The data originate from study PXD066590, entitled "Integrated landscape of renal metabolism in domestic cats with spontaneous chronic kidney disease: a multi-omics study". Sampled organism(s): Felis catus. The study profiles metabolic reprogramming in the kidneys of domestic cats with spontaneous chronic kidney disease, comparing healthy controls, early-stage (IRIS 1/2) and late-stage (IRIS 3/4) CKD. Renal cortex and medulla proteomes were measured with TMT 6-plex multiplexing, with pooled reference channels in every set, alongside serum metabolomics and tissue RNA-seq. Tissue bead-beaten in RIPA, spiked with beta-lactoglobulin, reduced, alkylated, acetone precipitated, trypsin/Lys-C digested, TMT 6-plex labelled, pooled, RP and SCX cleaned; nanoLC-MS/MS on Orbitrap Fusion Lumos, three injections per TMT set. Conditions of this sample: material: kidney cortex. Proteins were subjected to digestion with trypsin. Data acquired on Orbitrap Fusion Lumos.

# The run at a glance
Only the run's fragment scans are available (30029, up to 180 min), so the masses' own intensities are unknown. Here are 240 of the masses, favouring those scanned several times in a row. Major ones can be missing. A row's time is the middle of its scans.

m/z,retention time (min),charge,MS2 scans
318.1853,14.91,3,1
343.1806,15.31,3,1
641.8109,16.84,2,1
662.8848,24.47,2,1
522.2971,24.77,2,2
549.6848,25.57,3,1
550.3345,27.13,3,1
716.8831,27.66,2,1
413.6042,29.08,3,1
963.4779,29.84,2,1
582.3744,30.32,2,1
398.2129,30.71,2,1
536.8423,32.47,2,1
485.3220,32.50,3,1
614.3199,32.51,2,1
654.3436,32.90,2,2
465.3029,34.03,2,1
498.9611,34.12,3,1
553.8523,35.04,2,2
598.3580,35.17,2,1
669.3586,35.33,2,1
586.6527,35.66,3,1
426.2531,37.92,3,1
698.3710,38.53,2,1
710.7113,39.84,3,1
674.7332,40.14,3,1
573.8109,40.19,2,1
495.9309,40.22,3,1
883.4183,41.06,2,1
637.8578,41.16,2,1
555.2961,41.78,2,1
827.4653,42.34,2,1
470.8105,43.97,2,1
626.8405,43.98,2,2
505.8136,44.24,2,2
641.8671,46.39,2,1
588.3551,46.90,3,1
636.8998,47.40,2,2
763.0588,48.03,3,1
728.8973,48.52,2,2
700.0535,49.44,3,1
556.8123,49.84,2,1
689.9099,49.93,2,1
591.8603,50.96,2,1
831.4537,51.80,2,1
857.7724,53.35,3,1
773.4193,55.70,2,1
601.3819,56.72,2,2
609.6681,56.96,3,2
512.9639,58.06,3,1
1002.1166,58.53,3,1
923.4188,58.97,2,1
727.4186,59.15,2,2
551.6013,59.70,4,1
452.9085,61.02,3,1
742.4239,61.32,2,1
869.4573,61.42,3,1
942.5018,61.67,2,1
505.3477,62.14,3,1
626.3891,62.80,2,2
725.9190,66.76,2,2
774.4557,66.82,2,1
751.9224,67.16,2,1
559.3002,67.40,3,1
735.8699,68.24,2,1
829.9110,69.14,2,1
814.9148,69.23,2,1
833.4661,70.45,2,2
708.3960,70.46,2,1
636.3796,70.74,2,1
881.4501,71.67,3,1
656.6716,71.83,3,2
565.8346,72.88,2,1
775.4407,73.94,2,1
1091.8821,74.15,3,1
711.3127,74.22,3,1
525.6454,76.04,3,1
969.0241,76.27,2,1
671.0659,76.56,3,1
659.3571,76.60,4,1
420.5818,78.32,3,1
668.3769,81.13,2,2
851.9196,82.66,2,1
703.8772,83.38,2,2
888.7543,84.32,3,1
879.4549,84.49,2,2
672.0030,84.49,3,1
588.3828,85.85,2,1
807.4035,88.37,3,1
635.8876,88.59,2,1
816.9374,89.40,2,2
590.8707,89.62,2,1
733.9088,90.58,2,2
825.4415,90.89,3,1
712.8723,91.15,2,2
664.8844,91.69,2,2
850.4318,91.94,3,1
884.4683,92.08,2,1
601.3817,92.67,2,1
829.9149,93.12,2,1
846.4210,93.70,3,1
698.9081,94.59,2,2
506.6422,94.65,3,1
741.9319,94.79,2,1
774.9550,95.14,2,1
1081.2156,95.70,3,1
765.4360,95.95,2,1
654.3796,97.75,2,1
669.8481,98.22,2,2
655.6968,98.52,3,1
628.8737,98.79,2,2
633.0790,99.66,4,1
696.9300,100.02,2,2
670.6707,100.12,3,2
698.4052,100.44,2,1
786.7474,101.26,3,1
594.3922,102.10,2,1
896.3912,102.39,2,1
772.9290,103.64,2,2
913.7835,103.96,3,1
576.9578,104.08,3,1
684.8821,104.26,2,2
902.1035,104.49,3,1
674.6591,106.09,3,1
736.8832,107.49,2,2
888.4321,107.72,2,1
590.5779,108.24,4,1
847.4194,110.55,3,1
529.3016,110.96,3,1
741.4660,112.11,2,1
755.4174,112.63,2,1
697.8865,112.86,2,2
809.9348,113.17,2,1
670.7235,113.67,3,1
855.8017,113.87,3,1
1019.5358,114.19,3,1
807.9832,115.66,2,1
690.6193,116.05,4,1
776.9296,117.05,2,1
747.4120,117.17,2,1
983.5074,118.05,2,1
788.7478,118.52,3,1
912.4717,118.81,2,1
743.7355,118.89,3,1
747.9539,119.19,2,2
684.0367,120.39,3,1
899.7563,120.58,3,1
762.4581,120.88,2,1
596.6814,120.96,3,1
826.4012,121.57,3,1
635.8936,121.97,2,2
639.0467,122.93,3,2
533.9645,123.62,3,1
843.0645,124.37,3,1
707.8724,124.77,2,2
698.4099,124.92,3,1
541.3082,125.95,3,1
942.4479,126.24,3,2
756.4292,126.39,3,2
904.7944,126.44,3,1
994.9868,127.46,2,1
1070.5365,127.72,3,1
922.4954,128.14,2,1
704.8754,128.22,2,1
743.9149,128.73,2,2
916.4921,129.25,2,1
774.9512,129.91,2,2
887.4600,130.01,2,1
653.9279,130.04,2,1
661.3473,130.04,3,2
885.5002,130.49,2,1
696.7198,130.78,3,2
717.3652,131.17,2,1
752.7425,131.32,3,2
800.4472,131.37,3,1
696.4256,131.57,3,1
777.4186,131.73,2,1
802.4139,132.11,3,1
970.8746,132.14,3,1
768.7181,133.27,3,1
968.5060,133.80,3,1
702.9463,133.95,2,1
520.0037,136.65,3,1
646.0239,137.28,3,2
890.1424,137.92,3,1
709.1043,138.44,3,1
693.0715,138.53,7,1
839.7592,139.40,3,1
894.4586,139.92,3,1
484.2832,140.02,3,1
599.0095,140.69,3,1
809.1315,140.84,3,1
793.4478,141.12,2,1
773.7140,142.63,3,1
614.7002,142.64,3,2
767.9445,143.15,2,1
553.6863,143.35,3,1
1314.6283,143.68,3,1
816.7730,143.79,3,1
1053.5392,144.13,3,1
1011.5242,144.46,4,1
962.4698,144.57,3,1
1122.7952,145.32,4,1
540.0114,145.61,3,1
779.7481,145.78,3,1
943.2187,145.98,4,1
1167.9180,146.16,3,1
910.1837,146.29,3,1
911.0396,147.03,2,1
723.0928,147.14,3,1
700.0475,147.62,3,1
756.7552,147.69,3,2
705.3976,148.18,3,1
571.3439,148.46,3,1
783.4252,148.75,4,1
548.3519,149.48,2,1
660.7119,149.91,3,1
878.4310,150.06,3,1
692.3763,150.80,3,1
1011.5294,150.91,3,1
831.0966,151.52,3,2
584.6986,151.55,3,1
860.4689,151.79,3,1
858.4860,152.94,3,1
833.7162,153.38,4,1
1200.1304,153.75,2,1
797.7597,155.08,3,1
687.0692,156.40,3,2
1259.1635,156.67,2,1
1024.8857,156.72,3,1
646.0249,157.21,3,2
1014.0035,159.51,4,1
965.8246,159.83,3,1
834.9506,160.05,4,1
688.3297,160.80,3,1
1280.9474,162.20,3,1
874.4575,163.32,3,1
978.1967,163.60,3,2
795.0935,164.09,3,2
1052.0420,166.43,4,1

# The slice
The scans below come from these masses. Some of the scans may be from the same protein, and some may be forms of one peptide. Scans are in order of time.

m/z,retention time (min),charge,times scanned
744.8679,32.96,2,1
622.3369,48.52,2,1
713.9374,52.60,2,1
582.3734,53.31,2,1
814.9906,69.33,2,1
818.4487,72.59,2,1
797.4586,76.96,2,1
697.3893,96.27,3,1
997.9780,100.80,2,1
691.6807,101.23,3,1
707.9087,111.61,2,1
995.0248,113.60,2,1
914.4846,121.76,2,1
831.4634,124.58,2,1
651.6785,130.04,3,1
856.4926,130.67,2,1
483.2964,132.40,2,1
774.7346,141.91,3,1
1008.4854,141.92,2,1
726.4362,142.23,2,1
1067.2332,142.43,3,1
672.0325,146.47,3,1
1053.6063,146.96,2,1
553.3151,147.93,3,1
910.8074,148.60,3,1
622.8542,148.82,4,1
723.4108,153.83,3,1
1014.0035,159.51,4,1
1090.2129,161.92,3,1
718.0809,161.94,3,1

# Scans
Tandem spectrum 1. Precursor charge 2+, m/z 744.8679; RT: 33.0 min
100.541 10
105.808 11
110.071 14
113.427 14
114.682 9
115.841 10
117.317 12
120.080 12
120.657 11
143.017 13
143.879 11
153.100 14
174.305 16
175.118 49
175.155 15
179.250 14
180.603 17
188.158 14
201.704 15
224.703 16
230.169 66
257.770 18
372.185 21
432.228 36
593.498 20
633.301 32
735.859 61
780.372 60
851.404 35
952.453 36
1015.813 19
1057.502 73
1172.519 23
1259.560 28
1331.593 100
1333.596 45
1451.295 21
Matches:
  (+229.16)-SDSGGFATQAYR (0.99)
Source protein: Putative monooxygenase p33MONOX (KIAA1191, A0ABI7ZMU5)
Interpreted peaks: immonium F at 120.080 | y(1) at 175.118 | cleaved tag at 230.169 | internal ATQA at 372.185 | b(2) at 432.228 | b(5) at 633.301 | precursor-18^2 at 735.859 | b(6) at 780.372 | b(7) at 851.404 | b(8) at 952.453 | y(10) at 1057.502 | y(11) at 1172.519

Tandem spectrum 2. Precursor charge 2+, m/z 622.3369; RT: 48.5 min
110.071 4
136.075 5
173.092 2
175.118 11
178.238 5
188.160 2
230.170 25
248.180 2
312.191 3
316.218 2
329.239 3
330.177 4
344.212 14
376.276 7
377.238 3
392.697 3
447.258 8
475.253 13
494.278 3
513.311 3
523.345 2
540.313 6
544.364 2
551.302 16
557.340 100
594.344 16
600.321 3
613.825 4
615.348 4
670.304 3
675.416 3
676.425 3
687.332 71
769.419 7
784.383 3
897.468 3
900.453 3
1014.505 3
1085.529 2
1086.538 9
Matches:
  (+229.16)-NMPDPITAR (0.99)
Source protein: RB binding protein 9, serine hydrolase (RBBP9, A0ABI7VWF2)
Interpreted peaks: internal TA at 173.092 | y(1) at 175.118 | cleaved tag at 230.170 | internal PIT at 312.191 | a(1) at 316.218 | y(3)-17 at 330.177 | b(1) at 344.212 | a(2) at 447.258 | b(2) at 475.253 | y(5)-17 at 540.313 | y(5) at 557.340 | precursor-17^2 at 613.825 | b(4)-17 at 670.304 | b(4) at 687.332 | y(7) at 769.419 | b(5) at 784.383 | b(6) at 897.468 | y(8) at 900.453

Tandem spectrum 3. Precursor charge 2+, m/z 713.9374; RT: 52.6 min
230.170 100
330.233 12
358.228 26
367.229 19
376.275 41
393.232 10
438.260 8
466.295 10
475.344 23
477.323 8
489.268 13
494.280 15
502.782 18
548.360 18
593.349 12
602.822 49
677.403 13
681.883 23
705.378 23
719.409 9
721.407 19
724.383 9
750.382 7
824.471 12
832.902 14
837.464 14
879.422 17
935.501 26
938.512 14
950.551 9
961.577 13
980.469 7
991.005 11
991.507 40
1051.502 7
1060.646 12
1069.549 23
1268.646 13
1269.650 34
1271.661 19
Matches:
  (+229.16)-HVEELLTK(+229.16) (0.99)
Source protein: Nucleoprotein TPR (TPR, A0ABI7WAT2)
Interpreted peaks: cleaved tag at 230.170 | b(1) at 367.229 | y(1) at 376.275 | b(2) at 466.295 | y(2) at 477.323 | b(4) at 724.383 | b(5) at 837.464 | b(6) at 950.551 | y(6) at 961.577 | y(7) at 1060.646

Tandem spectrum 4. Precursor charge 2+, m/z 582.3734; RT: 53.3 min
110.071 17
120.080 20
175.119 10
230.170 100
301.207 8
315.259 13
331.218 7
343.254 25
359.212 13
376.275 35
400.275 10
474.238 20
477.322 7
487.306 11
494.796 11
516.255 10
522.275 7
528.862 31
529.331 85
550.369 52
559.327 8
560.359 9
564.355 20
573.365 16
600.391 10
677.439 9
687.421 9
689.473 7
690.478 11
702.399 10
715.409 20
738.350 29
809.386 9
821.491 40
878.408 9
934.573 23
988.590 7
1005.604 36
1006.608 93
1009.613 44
Matches:
  (+229.16)-LGSLSTK(+229.16) (0.99)
Source protein: Perilipin (PLIN2, A0ABI7YFU1)
Interpreted peaks: cleaved tag at 230.170 | a(1) at 315.259 | b(1) at 343.254 | y(1) at 376.275 | b(2) at 400.275 | y(2) at 477.322 | b(3) at 487.306 | y(3) at 564.355 | precursor-18^2 at 573.365 | b(4) at 600.391 | y(4) at 677.439 | b(5) at 687.421 | y(6) at 821.491

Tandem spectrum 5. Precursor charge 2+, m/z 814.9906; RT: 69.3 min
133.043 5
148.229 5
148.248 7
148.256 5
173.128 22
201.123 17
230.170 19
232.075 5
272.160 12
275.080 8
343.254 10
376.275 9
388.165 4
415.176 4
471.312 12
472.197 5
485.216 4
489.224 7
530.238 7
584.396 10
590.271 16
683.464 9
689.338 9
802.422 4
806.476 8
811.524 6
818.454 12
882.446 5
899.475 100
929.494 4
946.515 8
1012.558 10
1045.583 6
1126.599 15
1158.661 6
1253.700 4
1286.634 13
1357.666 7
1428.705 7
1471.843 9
Matches:
  (+229.16)-LQLVQGGQAEK(+229.16) (0.99)
Source protein: Phenylalanine--tRNA ligase alpha subunit (FARSA, A0ABI8ARW3)
Interpreted peaks: cleaved tag at 230.170 | b(1) at 343.254 | y(1) at 376.275 | b(2) at 471.312 | b(3) at 584.396 | b(4) at 683.464 | precursor-17^2 at 806.476 | b(5) at 811.524 | y(6) at 818.454 | y(7)-17 at 929.494 | y(7) at 946.515 | y(8) at 1045.583 | y(9) at 1158.661 | b(10) at 1253.700

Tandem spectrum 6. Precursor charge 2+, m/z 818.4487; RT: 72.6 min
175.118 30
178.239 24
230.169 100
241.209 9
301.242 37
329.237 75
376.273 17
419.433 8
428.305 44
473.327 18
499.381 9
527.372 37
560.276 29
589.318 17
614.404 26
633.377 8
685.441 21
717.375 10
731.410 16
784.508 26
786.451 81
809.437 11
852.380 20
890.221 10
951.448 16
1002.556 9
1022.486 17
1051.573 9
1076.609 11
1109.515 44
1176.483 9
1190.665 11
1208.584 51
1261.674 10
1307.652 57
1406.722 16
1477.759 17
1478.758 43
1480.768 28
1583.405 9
Matches:
  (+229.16)-VVVSAVYEGGAAER (0.99)
Source protein: PDZ domain-containing protein (USH1C, A0ABI7XVH8)
Interpreted peaks: y(1) at 175.118 | cleaved tag at 230.169 | a(1) at 301.242 | b(1) at 329.237 | b(2) at 428.305 | a(3) at 499.381 | b(3) at 527.372 | y(6) at 560.276 | b(4) at 614.404 | b(5) at 685.441 | b(6) at 784.508 | precursor-18^2 at 809.437 | y(8) at 852.380 | y(9) at 951.448 | y(10) at 1022.486 | b(8) at 1076.609 | y(11) at 1109.515 | b(10) at 1190.665 | y(12) at 1208.584 | y(13) at 1307.652

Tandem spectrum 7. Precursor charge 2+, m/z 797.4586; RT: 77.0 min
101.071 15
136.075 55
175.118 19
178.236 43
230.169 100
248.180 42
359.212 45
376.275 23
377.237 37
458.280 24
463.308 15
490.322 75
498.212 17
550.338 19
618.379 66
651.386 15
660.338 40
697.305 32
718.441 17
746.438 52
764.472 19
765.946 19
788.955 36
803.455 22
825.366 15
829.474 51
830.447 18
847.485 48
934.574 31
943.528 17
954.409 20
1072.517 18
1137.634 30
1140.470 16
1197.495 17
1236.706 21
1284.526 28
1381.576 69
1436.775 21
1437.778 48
Matches:
  (+229.16)-EVSDGLLTSSK(+229.16) (0.99)
Source protein: Perilipin (PLIN2, A0ABI7YFU1)
Interpreted peaks: cleaved tag at 230.169 | b(1) at 359.212 | y(1) at 376.275 | b(2) at 458.280 | y(2) at 463.308 | y(3) at 550.338 | y(4) at 651.386 | b(4) at 660.338 | y(5) at 764.472 | b(6) at 830.447 | y(7) at 934.574 | b(7) at 943.528
Further peaks fit a co-eluting peptide: (+229.16)-FIQQTYPSGGEEQAQYC(+57.02)R/3 at m/z 797.71, with y(1) at 175.118 | b(2) at 490.322 | y(3) at 498.212 | b(3) at 618.379 | y(5) at 697.305 | b(4) at 746.438 | y(6) at 825.366 | b(5) at 847.485 | y(7) at 954.409 | y(9) at 1140.470 | y(10) at 1197.495 | y(11) at 1284.526 | y(12) at 1381.576

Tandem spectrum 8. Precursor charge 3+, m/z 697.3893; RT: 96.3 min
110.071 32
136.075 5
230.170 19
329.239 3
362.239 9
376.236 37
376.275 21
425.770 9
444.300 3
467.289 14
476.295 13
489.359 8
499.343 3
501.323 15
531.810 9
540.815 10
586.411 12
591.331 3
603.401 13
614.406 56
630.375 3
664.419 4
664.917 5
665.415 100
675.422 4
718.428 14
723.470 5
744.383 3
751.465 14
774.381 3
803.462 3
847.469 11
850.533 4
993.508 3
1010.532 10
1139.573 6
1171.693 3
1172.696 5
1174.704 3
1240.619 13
Matches:
  (+229.16)-TIGLHVTEYEDNLK(+229.16) (0.99)
Source protein: Electron transfer flavoprotein-ubiquinone oxidoreductase (ETFDH, U5Q9M7)
Interpreted peaks: immonium H at 110.071 | immonium Y at 136.075 | cleaved tag at 230.170 | b(5)^2 at 376.236 | y(1) at 376.275 | b(6)^2 at 425.770 | b(2) at 444.300 | b(7)-18^2 at 467.289 | b(7)^2 at 476.295 | y(2) at 489.359 | b(3) at 501.323 | b(8)-18^2 at 531.810 | b(8)^2 at 540.815 | a(4) at 586.411 | y(3) at 603.401 | b(4) at 614.406 | y(4) at 718.428 | a(5) at 723.470 | b(11)^2 at 744.383 | b(5) at 751.465 | y(5) at 847.469 | b(6) at 850.533 | y(6)-17 at 993.508 | y(6) at 1010.532 | y(7) at 1139.573 | y(8) at 1240.619

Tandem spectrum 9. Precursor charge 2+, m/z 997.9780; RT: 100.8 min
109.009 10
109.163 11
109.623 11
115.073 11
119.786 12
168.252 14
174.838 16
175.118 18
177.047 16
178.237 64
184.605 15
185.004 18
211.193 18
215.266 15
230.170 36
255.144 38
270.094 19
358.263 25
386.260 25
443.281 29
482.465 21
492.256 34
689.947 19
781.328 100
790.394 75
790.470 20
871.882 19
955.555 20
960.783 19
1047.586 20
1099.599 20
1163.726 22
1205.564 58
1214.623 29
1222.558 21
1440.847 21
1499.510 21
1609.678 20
Matches:
  (+229.16)-GVGMSEPLVDC(+57.02)EGYPR (0.90)
Source protein: 26S proteasome non-ATPase regulatory subunit 9 (A0ABI7Z3T4)
Interpreted peaks: y(1) at 175.118 | cleaved tag at 230.170 | y(2)-17 at 255.144 | a(2) at 358.263 | b(2) at 386.260 | b(3) at 443.281 | y(4) at 492.256 | y(6) at 781.328 | b(6) at 790.394 | b(9) at 1099.599 | y(10) at 1205.564 | b(10) at 1214.623 | y(14) at 1609.678

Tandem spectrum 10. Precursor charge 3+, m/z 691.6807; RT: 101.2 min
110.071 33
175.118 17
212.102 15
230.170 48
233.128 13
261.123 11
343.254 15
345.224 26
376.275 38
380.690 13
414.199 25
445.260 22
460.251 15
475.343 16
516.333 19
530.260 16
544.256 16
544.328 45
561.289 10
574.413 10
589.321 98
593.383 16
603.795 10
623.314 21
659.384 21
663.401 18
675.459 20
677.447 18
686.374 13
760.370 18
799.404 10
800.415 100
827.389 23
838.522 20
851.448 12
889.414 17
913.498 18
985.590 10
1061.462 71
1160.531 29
Matches:
  (+229.16)-IMDPNIVGN(+0.98)EHYDVAR (0.98)
Source protein: ATP synthase subunit beta (ATP5F1B, A0ABI7XJT4)
Interpreted peaks: immonium H at 110.071 | y(1) at 175.118 | internal PN at 212.102 | cleaved tag at 230.170 | b(1) at 343.254 | y(3) at 345.224 | y(6)^2 at 380.690 | y(4) at 460.251 | b(3) at 589.321 | y(5) at 623.314 | b(4) at 686.374 | y(6) at 760.370 | b(5) at 800.415 | y(7) at 889.414 | b(6) at 913.498 | y(9) at 1061.462 | y(10) at 1160.531

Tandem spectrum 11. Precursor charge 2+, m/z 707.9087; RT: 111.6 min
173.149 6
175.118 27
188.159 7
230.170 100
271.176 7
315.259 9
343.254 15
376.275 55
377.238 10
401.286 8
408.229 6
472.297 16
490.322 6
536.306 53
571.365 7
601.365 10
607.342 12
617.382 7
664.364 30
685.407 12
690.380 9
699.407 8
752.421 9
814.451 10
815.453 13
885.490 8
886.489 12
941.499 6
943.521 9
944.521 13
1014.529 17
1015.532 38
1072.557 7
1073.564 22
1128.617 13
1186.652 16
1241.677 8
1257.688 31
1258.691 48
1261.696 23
Matches:
  (+229.16)-LEVNEAELLR (0.99)
Source protein: Caveolae associated protein 1 (CAVIN1, A0ABI7WNE3)
Interpreted peaks: y(1) at 175.118 | cleaved tag at 230.170 | y(2)-17 at 271.176 | a(1) at 315.259 | b(1) at 343.254 | y(3) at 401.286 | b(2) at 472.297 | b(3) at 571.365 | y(5) at 601.365 | b(4) at 685.407 | b(5) at 814.451 | b(6) at 885.490 | y(8) at 943.521 | b(7) at 1014.529 | y(9) at 1072.557

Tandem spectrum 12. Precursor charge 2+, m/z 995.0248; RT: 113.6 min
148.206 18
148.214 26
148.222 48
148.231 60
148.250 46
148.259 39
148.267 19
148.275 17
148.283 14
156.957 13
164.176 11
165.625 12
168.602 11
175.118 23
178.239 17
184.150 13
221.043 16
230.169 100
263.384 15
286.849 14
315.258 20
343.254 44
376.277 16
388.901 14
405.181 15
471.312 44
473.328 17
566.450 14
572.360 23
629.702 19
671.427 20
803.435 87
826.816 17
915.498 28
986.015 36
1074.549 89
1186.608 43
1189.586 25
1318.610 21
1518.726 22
Matches:
  (+229.16)-LQTVEDGVDAVQTASAR (0.99)
Source protein: Cytoskeleton associated protein 4 (CKAP4, A0ABI7ZVG0)
Interpreted peaks: y(1) at 175.118 | cleaved tag at 230.169 | a(1) at 315.258 | b(1) at 343.254 | b(2) at 471.312 | b(3) at 572.360 | b(4) at 671.427 | y(8) at 803.435 | b(6) at 915.498 | precursor-18^2 at 986.015 | y(11) at 1074.549 | b(9) at 1186.608 | y(12) at 1189.586 | y(13) at 1318.610 | y(15) at 1518.726

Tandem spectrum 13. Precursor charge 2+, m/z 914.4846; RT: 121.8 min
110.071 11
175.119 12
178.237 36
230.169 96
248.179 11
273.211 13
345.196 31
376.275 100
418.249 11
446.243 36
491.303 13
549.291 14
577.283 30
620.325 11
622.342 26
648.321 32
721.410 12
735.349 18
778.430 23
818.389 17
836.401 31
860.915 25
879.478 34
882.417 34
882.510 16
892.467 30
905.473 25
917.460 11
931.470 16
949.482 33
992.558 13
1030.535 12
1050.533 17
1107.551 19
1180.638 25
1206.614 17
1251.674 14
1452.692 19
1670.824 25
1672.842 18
Matches:
  (+229.16)-DTMASTITGVMDK(+229.16) (0.99)
Source protein: Perilipin (PLIN2, A0ABI7YFU1)
Interpreted peaks: cleaved tag at 230.169 | b(1) at 345.196 | y(1) at 376.275 | a(2) at 418.249 | b(2) at 446.243 | y(2) at 491.303 | a(3) at 549.291 | b(3) at 577.283 | a(4) at 620.325 | y(3) at 622.342 | b(4) at 648.321 | y(4) at 721.410 | b(5) at 735.349 | y(5) at 778.430 | b(6)-18 at 818.389 | b(6) at 836.401 | y(6) at 879.478 | precursor-18^2 at 905.473 | b(7)-18 at 931.470 | b(7) at 949.482 | y(7) at 992.558 | b(8) at 1050.533 | b(9) at 1107.551 | y(9) at 1180.638 | b(10) at 1206.614 | y(10) at 1251.674 | b(12) at 1452.692

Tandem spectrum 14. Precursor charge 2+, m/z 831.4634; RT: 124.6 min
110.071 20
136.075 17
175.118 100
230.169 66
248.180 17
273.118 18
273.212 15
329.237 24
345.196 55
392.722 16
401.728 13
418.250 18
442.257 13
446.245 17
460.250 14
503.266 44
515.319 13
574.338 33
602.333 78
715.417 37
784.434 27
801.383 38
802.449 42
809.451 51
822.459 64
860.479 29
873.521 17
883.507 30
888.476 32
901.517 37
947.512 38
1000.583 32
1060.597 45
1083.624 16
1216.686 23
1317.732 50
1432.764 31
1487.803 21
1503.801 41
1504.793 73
Matches:
  (+229.16)-DTGVISVVTTGLDR (0.99)
Source protein: Cadherin-1 (CDH1, A0ABI7W4I5)
Interpreted peaks: y(1) at 175.118 | cleaved tag at 230.169 | y(2)-17 at 273.118 | b(1) at 345.196 | a(2) at 418.250 | b(2) at 446.245 | y(4) at 460.250 | b(3) at 503.266 | a(4) at 574.338 | b(4) at 602.333 | b(5) at 715.417 | b(6)-18 at 784.434 | b(6) at 802.449 | precursor-18^2 at 822.459 | y(8) at 860.479 | a(7) at 873.521 | b(7)-18 at 883.507 | b(7) at 901.517 | y(9) at 947.512 | b(8) at 1000.583 | y(10) at 1060.597 | b(9)-18 at 1083.624 | y(12) at 1216.686 | y(13) at 1317.732 | b(13) at 1487.803

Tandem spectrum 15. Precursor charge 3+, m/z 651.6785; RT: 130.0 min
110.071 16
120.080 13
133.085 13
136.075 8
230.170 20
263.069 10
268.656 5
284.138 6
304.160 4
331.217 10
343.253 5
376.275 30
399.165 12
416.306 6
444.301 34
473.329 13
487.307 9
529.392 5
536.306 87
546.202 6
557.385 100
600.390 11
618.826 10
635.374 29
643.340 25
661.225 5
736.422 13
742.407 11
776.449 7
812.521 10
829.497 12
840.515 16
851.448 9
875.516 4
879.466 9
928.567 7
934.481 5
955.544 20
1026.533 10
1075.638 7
Matches:
  (+229.16)-TILPWDM(+15.99)DTVC(+57.02)K(+229.16) (0.99)
Source protein: 3-methyl-2-oxobutanoate dehydrogenase (2-methylpropanoyl-transferring) (BCKDHB, A0ABI7XGS7)
Interpreted peaks: cleaved tag at 230.170 | internal DM(+15.99) at 263.069 | y(2)^2 at 268.656 | internal PW at 284.138 | b(1) at 331.217 | y(1) at 376.275 | internal PWD at 399.165 | a(2) at 416.306 | b(2) at 444.301 | a(3) at 529.392 | y(2) at 536.306 | internal PWDM(+15.99) at 546.202 | b(3) at 557.385 | y(3) at 635.374 | internal PWDM(+15.99)D at 661.225 | y(4) at 736.422 | a(5) at 812.521 | b(5) at 840.515 | y(5) at 851.448 | y(6)-64 at 934.481 | b(6) at 955.544
Further peaks fit a co-eluting peptide: (+229.16)-ASVITQVFHVPLEER/3 at m/z 652.04, with y(2) at 304.160 | b(3) at 487.307 | b(4) at 600.390 | y(5) at 643.340 | y(6) at 742.407 | b(6) at 829.497 | y(7) at 879.466 | b(7) at 928.567 | y(8) at 1026.533 | b(8) at 1075.638

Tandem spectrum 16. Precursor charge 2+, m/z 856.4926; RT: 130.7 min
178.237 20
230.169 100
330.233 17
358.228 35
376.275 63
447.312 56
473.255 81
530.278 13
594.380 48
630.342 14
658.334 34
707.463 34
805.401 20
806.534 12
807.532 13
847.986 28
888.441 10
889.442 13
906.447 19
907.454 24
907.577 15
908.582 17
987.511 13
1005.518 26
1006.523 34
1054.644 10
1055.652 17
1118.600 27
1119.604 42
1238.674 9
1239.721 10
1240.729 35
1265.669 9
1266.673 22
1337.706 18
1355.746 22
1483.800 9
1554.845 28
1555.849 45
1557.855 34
Matches:
  (+229.16)-QDGQFTVLFAK(+229.16) (0.99)
Source protein: Alpha-2-HS-glycoprotein (AHSG, A0ABI7YYG7)
Interpreted peaks: cleaved tag at 230.169 | a(1) at 330.233 | b(1) at 358.228 | y(1) at 376.275 | y(2) at 447.312 | b(2) at 473.255 | b(3) at 530.278 | y(3) at 594.380 | a(4) at 630.342 | b(4) at 658.334 | y(4) at 707.463 | b(5) at 805.401 | y(5) at 806.534 | b(6)-18 at 888.441 | b(6) at 906.447 | y(6) at 907.577 | y(6)+i at 908.582 | b(7)-18 at 987.511 | b(7) at 1005.518 | y(7) at 1054.644 | b(8) at 1118.600 | y(9) at 1239.721 | b(9) at 1265.669

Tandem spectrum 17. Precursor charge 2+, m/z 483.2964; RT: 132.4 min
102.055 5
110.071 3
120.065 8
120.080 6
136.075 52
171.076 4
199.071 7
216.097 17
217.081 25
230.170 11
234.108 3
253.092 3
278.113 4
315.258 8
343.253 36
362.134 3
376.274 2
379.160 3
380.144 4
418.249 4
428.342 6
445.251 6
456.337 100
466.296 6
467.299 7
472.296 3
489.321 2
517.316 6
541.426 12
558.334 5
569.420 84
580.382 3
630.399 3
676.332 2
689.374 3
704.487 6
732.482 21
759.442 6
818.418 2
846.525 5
Matches: not identified

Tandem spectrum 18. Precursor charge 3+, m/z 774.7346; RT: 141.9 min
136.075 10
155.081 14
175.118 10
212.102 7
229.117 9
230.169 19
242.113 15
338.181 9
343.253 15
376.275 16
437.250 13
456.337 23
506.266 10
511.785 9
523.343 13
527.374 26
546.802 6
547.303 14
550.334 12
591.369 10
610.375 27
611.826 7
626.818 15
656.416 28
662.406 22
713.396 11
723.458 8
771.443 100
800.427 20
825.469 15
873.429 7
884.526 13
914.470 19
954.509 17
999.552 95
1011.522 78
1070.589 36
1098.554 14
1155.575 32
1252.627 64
Matches:
  (+229.16)-TLFAYEGTNEDELSFK(+229.16) (0.98)
Source protein: CD2 associated protein (CD2AP, A0ABI7XTI8)
Interpreted peaks: immonium Y at 136.075 | cleaved tag at 230.169 | y(1) at 376.275 | y(2) at 523.343 | b(3) at 591.369 | y(3) at 610.375 | b(4) at 662.406 | y(4) at 723.458 | b(5) at 825.469 | b(6) at 954.509

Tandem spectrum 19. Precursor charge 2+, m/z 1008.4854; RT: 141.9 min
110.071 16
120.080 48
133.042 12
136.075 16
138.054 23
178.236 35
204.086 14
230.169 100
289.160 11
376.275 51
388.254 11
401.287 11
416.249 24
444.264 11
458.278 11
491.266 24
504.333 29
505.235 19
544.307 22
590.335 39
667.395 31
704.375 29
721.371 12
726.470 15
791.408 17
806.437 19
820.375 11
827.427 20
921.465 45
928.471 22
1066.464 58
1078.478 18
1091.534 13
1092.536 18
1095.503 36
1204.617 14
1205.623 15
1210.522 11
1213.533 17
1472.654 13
Matches:
  (+229.16)-WQYVDQFVSESEGGR (0.99)
Source protein: PDZ domain-containing protein (USH1C, A0ABI7XVH8)
Interpreted peaks: immonium F at 120.080 | immonium Y at 136.075 | cleaved tag at 230.169 | y(3) at 289.160 | a(1) at 388.254 | b(1) at 416.249 | y(5) at 505.235 | b(2) at 544.307 | b(4) at 806.437 | y(8) at 820.375 | b(5) at 921.465 | y(10)-17 at 1078.478 | y(10) at 1095.503 | y(11) at 1210.522 | y(13) at 1472.654

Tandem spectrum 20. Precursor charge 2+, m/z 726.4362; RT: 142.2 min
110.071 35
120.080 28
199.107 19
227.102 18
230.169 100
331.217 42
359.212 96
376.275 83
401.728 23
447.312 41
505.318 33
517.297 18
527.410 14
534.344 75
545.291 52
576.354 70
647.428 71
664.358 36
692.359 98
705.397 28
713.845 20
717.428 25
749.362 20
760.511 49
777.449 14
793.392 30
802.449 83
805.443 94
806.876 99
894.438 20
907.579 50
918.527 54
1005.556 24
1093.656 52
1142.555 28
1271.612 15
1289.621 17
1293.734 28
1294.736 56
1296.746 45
Matches:
  (+229.16)-EWFLLSAK(+229.16) (0.99)
Source protein: Glucose-6-phosphate isomerase (GPI, A0ABI7XMM7)
Interpreted peaks: immonium F at 120.080 | cleaved tag at 230.169 | a(1) at 331.217 | b(1) at 359.212 | y(1) at 376.275 | y(2) at 447.312 | a(2) at 517.297 | y(3) at 534.344 | b(2) at 545.291 | y(4) at 647.428 | a(3) at 664.358 | b(3) at 692.359 | precursor-18^2 at 717.428 | y(5) at 760.511 | a(4) at 777.449 | b(4) at 805.443 | y(6) at 907.579 | b(5) at 918.527 | b(6) at 1005.556 | y(7) at 1093.656

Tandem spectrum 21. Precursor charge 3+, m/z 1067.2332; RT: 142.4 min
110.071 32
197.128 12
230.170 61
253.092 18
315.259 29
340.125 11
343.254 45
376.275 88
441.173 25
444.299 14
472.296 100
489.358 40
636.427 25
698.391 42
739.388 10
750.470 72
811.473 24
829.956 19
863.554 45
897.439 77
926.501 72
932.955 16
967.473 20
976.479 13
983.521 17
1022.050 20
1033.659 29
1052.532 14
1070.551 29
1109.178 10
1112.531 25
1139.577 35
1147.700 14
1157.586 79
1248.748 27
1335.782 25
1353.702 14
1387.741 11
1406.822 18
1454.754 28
Matches:
  (+229.16)-IEPELDGSSPVTSHDASTNGLINFIK(+229.16) (0.99)
Source protein: Glucose-6-phosphate isomerase (GPI, A0ABI7XMM7)
Interpreted peaks: immonium H at 110.071 | internal PV at 197.128 | cleaved tag at 230.170 | internal HD at 253.092 | a(1) at 315.259 | internal SHD at 340.125 | b(1) at 343.254 | y(1) at 376.275 | internal TSHD at 441.173 | a(2) at 444.299 | b(2) at 472.296 | y(2) at 489.358 | y(3) at 636.427 | b(4) at 698.391 | y(4) at 750.470 | b(5) at 811.473 | y(13)^2 at 829.956 | y(5) at 863.554 | b(15)^2 at 897.439 | b(6) at 926.501 | b(16)^2 at 932.955 | b(17)-18^2 at 967.473 | b(17)^2 at 976.479 | b(7) at 983.521 | y(17)^2 at 1022.050 | y(7) at 1033.659 | b(8) at 1070.551 | b(20)^2 at 1112.531 | b(9)-18 at 1139.577 | y(8) at 1147.700 | b(9) at 1157.586 | y(9) at 1248.748 | y(10) at 1335.782 | b(11) at 1353.702 | y(11) at 1406.822 | b(12) at 1454.754

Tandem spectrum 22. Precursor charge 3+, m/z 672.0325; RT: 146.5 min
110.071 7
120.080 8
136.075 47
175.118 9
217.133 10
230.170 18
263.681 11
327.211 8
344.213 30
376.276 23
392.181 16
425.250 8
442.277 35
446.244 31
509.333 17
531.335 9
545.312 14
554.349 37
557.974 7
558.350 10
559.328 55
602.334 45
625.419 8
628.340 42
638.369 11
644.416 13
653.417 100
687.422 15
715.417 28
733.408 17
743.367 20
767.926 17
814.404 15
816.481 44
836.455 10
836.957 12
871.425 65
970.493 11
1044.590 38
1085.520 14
Matches:
  (+229.16)-NPLVYLDVGADGEPLGR (0.99)
Source protein: Peptidyl-prolyl cis-trans isomerase (PPIF, A0ABI7Z3F0)
Interpreted peaks: immonium Y at 136.075 | y(1) at 175.118 | cleaved tag at 230.170 | y(3)-18 at 327.211 | b(1) at 344.213 | internal YLD at 392.181 | y(4)-17 at 425.250 | y(4) at 442.277 | b(3) at 554.349 | a(4) at 625.419 | y(6) at 628.340 | b(4) at 653.417 | y(7) at 743.367 | y(8) at 814.404 | b(5) at 816.481 | y(9) at 871.425 | y(10) at 970.493 | b(7) at 1044.590 | y(11) at 1085.520

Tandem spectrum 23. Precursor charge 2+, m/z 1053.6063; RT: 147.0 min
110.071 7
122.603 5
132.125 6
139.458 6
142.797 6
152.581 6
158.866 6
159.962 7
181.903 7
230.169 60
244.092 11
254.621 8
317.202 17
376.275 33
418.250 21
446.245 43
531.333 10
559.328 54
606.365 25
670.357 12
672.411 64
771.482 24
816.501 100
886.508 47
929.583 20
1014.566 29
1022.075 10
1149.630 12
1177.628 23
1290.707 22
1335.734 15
Matches:
  (+229.16)-SELLVDQYLPLTEK(+229.16) (0.99)
Source protein: Perilipin (PLIN2, A0ABI7YFU1)
Interpreted peaks: cleaved tag at 230.169 | internal DQ at 244.092 | b(1) at 317.202 | y(1) at 376.275 | a(2) at 418.250 | b(2) at 446.245 | a(3) at 531.333 | b(3) at 559.328 | y(3) at 606.365 | b(4) at 672.411 | b(5) at 771.482 | y(5) at 816.501 | b(6) at 886.508 | y(6) at 929.583 | b(7) at 1014.566 | a(8) at 1149.630 | b(8) at 1177.628 | b(9) at 1290.707 | y(9) at 1335.734

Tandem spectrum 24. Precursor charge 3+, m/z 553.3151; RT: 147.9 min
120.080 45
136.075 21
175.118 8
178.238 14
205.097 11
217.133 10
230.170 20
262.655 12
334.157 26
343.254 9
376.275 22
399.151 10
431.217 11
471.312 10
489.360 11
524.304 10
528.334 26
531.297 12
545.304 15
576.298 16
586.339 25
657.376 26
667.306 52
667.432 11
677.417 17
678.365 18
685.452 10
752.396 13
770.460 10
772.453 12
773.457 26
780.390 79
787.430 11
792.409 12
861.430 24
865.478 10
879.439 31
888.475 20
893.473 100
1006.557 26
Matches:
  (+229.16)-LENALTELEQLR (0.90)
Source protein: Nucleoprotein TPR (TPR, A0ABI7WAT2)
Interpreted peaks: y(1) at 175.118 | cleaved tag at 230.170 | b(1) at 343.254 | y(4) at 545.304 | b(3) at 586.339 | b(4) at 657.376 | b(5) at 770.460 | y(6) at 787.430 | y(7) at 888.475

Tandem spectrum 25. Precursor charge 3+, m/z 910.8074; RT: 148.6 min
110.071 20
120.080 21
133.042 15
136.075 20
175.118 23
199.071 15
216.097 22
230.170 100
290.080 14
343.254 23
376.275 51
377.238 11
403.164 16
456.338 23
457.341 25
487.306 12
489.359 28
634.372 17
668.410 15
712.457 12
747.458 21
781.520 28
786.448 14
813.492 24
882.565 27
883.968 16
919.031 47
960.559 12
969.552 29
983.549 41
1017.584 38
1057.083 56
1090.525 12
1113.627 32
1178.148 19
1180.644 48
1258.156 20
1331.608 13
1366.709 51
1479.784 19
Matches: no peptide assigned

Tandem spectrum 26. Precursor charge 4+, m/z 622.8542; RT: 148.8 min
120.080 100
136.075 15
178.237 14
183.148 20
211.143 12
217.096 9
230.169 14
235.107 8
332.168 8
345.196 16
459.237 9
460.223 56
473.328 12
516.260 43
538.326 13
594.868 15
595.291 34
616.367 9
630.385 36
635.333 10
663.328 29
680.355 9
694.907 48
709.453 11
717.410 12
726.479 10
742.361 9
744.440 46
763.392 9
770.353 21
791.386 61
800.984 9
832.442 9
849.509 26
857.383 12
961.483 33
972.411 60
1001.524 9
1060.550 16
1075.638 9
Matches:
  (+229.16)-NDGFQPLVEALSYVPRPK(+229.16) (0.98)
Source protein: Carbonic anhydrase (CA4, A0ABI7XS31)
Interpreted peaks: immonium F at 120.080 | immonium Y at 136.075 | internal PL-28 at 183.148 | internal PL at 211.143 | cleaved tag at 230.169 | b(2) at 459.237 | y(2) at 473.328 | b(3) at 516.260 | y(7)^2 at 538.326 | y(8)^2 at 594.868 | y(9)^2 at 630.385 | a(4) at 635.333 | b(4) at 663.328 | y(10)^2 at 694.907 | y(4)-17 at 709.453 | y(4) at 726.479 | y(11)^2 at 744.440 | a(5) at 763.392 | b(5) at 791.386 | y(12)^2 at 800.984 | y(13)^2 at 849.509 | b(7) at 1001.524 | y(7) at 1075.638

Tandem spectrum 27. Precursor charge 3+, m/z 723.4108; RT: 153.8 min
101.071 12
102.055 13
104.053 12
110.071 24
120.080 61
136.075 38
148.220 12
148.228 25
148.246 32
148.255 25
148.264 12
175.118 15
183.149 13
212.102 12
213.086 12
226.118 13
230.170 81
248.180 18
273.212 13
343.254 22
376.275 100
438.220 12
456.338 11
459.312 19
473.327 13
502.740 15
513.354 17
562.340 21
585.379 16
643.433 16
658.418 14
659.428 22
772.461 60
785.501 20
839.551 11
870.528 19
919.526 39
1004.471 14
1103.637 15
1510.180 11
Matches:
  (+229.16)-ILMANFLAQTEALM(+15.99)K(+229.16) (0.99)
Source protein: Glucose-6-phosphate isomerase (GPI, A0ABI7XMM7)
Interpreted peaks: immonium Q at 101.071 | immonium E at 102.055 | immonium M at 104.053 | immonium F at 120.080 | cleaved tag at 230.170 | b(1) at 343.254 | y(1) at 376.275 | b(2) at 456.338 | y(2)-64 at 459.312 | y(4)-64 at 643.433 | b(4) at 658.418 | b(5) at 772.461 | b(6) at 919.526 | b(8) at 1103.637

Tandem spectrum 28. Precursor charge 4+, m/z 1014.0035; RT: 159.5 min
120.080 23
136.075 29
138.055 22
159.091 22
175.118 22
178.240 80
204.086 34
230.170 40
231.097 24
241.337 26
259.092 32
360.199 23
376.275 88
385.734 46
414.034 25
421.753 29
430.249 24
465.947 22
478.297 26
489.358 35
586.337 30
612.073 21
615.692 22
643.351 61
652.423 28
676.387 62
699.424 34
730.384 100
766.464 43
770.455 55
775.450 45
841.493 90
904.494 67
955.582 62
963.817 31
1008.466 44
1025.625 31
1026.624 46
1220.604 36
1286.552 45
Matches:
  (+229.16)-EAFVVEEEGVGETMTEEQSHSFLTEFINYIK(+229.16) via the M+2 peak (0.90)
Source protein: DDRGK domain-containing protein 1 (DDRGK1, A0ABI8AJB5)
Interpreted peaks: immonium F at 120.080 | immonium Y at 136.075 | cleaved tag at 230.170 | y(1) at 376.275 | b(2) at 430.249 | y(2) at 489.358 | y(3) at 652.423 | b(4) at 676.387 | y(4) at 766.464 | b(5) at 775.450 | b(6) at 904.494 | y(23)^3 at 963.817 | y(6) at 1026.624

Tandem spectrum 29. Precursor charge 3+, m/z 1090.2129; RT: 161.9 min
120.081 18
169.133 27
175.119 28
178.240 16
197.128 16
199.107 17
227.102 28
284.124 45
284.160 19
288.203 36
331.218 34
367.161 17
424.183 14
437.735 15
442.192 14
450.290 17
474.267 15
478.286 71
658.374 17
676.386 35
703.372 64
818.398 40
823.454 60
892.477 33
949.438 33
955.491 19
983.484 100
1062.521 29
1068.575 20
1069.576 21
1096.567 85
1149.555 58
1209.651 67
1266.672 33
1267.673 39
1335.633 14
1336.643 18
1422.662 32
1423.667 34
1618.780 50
Matches:
  (+229.16)-TFPTFC(+57.02)LLGPEGTPVSWSLMDQTGEIR (0.99)
Source protein: Glycine N-acyltransferase-like protein (GLYAT, A0ABI7YFY7)
Interpreted peaks: immonium F at 120.081 | internal PV-28 at 169.133 | y(1) at 175.119 | internal PV at 197.128 | internal PT at 199.107 | internal PE at 227.102 | internal GPE at 284.124 | internal PVS at 284.160 | y(2) at 288.203 | b(1) at 331.218 | a(2) at 450.290 | y(4) at 474.267 | b(2) at 478.286 | b(4)-18 at 658.374 | b(4) at 676.386 | y(6) at 703.372 | y(7) at 818.398 | b(5) at 823.454 | y(8) at 949.438 | a(6) at 955.491 | b(6) at 983.484 | y(9) at 1062.521 | a(7) at 1068.575 | a(7)+i at 1069.576 | b(7) at 1096.567 | y(10) at 1149.555 | b(8) at 1209.651 | b(9) at 1266.672 | b(9)+i at 1267.673 | y(11) at 1335.633 | y(11)+i at 1336.643 | y(12) at 1422.662 | y(12)+i at 1423.667 | y(14) at 1618.780

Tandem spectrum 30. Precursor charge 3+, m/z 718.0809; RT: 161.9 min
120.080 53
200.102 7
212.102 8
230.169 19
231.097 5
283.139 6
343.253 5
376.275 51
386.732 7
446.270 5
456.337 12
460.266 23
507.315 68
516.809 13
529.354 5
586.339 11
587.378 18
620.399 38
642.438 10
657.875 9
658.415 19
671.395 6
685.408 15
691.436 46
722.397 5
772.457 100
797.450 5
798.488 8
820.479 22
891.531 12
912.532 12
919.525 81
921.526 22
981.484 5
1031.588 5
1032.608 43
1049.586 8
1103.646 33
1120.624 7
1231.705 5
Relative to scan 27, this peptide measures about 15.99 Da lighter. Recurring here: scan 27's b(1), b(2), b(4), b(5), b(6), b(8) and y(1).
Matches:
  (+229.16)-ILMANFLAQTEALMK(+229.16) (0.99)
Source protein: Glucose-6-phosphate isomerase (GPI, A0ABI7XMM7)
Interpreted peaks: immonium F at 120.080 | internal AQ at 200.102 | cleaved tag at 230.169 | internal TE at 231.097 | b(1) at 343.253 | y(1) at 376.275 | b(2) at 456.337 | y(2) at 507.315 | b(3) at 587.378 | y(3) at 620.399 | b(4) at 658.415 | y(4) at 691.436 | b(5) at 772.457 | y(5) at 820.479 | a(6) at 891.531 | b(6) at 919.525 | y(6) at 921.526 | b(7) at 1032.608 | y(7) at 1049.586 | b(8) at 1103.646 | y(8) at 1120.624 | b(9) at 1231.705

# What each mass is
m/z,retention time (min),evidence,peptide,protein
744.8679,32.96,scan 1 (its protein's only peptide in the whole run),(+229.16)-SDSGGFATQAYR,Putative monooxygenase p33MONOX (A0ABI7ZMU5) (rests on one peptide)
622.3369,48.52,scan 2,(+229.16)-NMPDPITAR,RBBP9
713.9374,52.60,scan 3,(+229.16)-HVEELLTK(+229.16),TPR
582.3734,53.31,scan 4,(+229.16)-LGSLSTK(+229.16),PLIN2
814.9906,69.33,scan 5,(+229.16)-LQLVQGGQAEK(+229.16),FARSA
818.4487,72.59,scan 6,(+229.16)-VVVSAVYEGGAAER,USH1C
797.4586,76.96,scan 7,(+229.16)-EVSDGLLTSSK(+229.16),PLIN2
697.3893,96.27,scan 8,(+229.16)-TIGLHVTEYEDNLK(+229.16),ETFDH
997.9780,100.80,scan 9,(+229.16)-GVGMSEPLVDC(+57.02)EGYPR,26S proteasome non-ATPase regulatory subunit 9 (A0ABI7Z3T4)
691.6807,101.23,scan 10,(+229.16)-IMDPNIVGN(+0.98)EHYDVAR,ATP5F1B
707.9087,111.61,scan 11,(+229.16)-LEVNEAELLR,CAVIN1
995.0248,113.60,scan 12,(+229.16)-LQTVEDGVDAVQTASAR,CKAP4
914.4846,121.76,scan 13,(+229.16)-DTMASTITGVMDK(+229.16),PLIN2
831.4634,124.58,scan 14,(+229.16)-DTGVISVVTTGLDR,CDH1
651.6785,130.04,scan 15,(+229.16)-TILPWDM(+15.99)DTVC(+57.02)K(+229.16),BCKDHB
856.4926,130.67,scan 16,(+229.16)-QDGQFTVLFAK(+229.16),AHSG
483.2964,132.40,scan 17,unassigned,-
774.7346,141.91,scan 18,(+229.16)-TLFAYEGTNEDELSFK(+229.16),CD2AP
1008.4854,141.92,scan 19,(+229.16)-WQYVDQFVSESEGGR,USH1C
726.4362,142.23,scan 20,(+229.16)-EWFLLSAK(+229.16),GPI
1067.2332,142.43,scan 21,(+229.16)-IEPELDGSSPVTSHDASTNGLINFIK(+229.16),GPI
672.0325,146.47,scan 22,(+229.16)-NPLVYLDVGADGEPLGR,PPIF
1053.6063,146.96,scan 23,(+229.16)-SELLVDQYLPLTEK(+229.16),PLIN2
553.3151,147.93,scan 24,(+229.16)-LENALTELEQLR,TPR
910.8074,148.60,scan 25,unassigned,-
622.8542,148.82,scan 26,(+229.16)-NDGFQPLVEALSYVPRPK(+229.16),CA4
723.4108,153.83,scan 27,(+229.16)-ILMANFLAQTEALM(+15.99)K(+229.16),GPI
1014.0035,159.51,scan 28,(+229.16)-EAFVVEEEGVGETMTEEQSHSFLTEFINYIK(+229.16) via the M+2 peak,DDRGK1
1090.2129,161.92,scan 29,(+229.16)-TFPTFC(+57.02)LLGPEGTPVSWSLMDQTGEIR,GLYAT
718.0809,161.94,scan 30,(+229.16)-ILMANFLAQTEALMK(+229.16),GPI

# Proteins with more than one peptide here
- Scans 3 and 24: 2 peptides of Nucleoprotein TPR (TPR, A0ABI7WAT2). These scans cover residues 389-396 and 719-730 of its 2498 residues.
- Scans 4, 7, 13 and 23: 4 peptides of Perilipin (PLIN2, A0ABI7YFU1). These scans cover residues 128-140, 183-196, 220-226 and 365-375 of its 436 residues.
- Scans 6 and 19: 2 peptides of PDZ domain-containing protein (USH1C, A0ABI7XVH8). These scans cover residues 182-196 and 536-549 of its 608 residues.
- Scans 20, 21, 27 and 30: 3 peptides of Glucose-6-phosphate isomerase (GPI, A0ABI7XMM7). These scans cover residues 307-314, 504-518 and 605-630 of its 638 residues.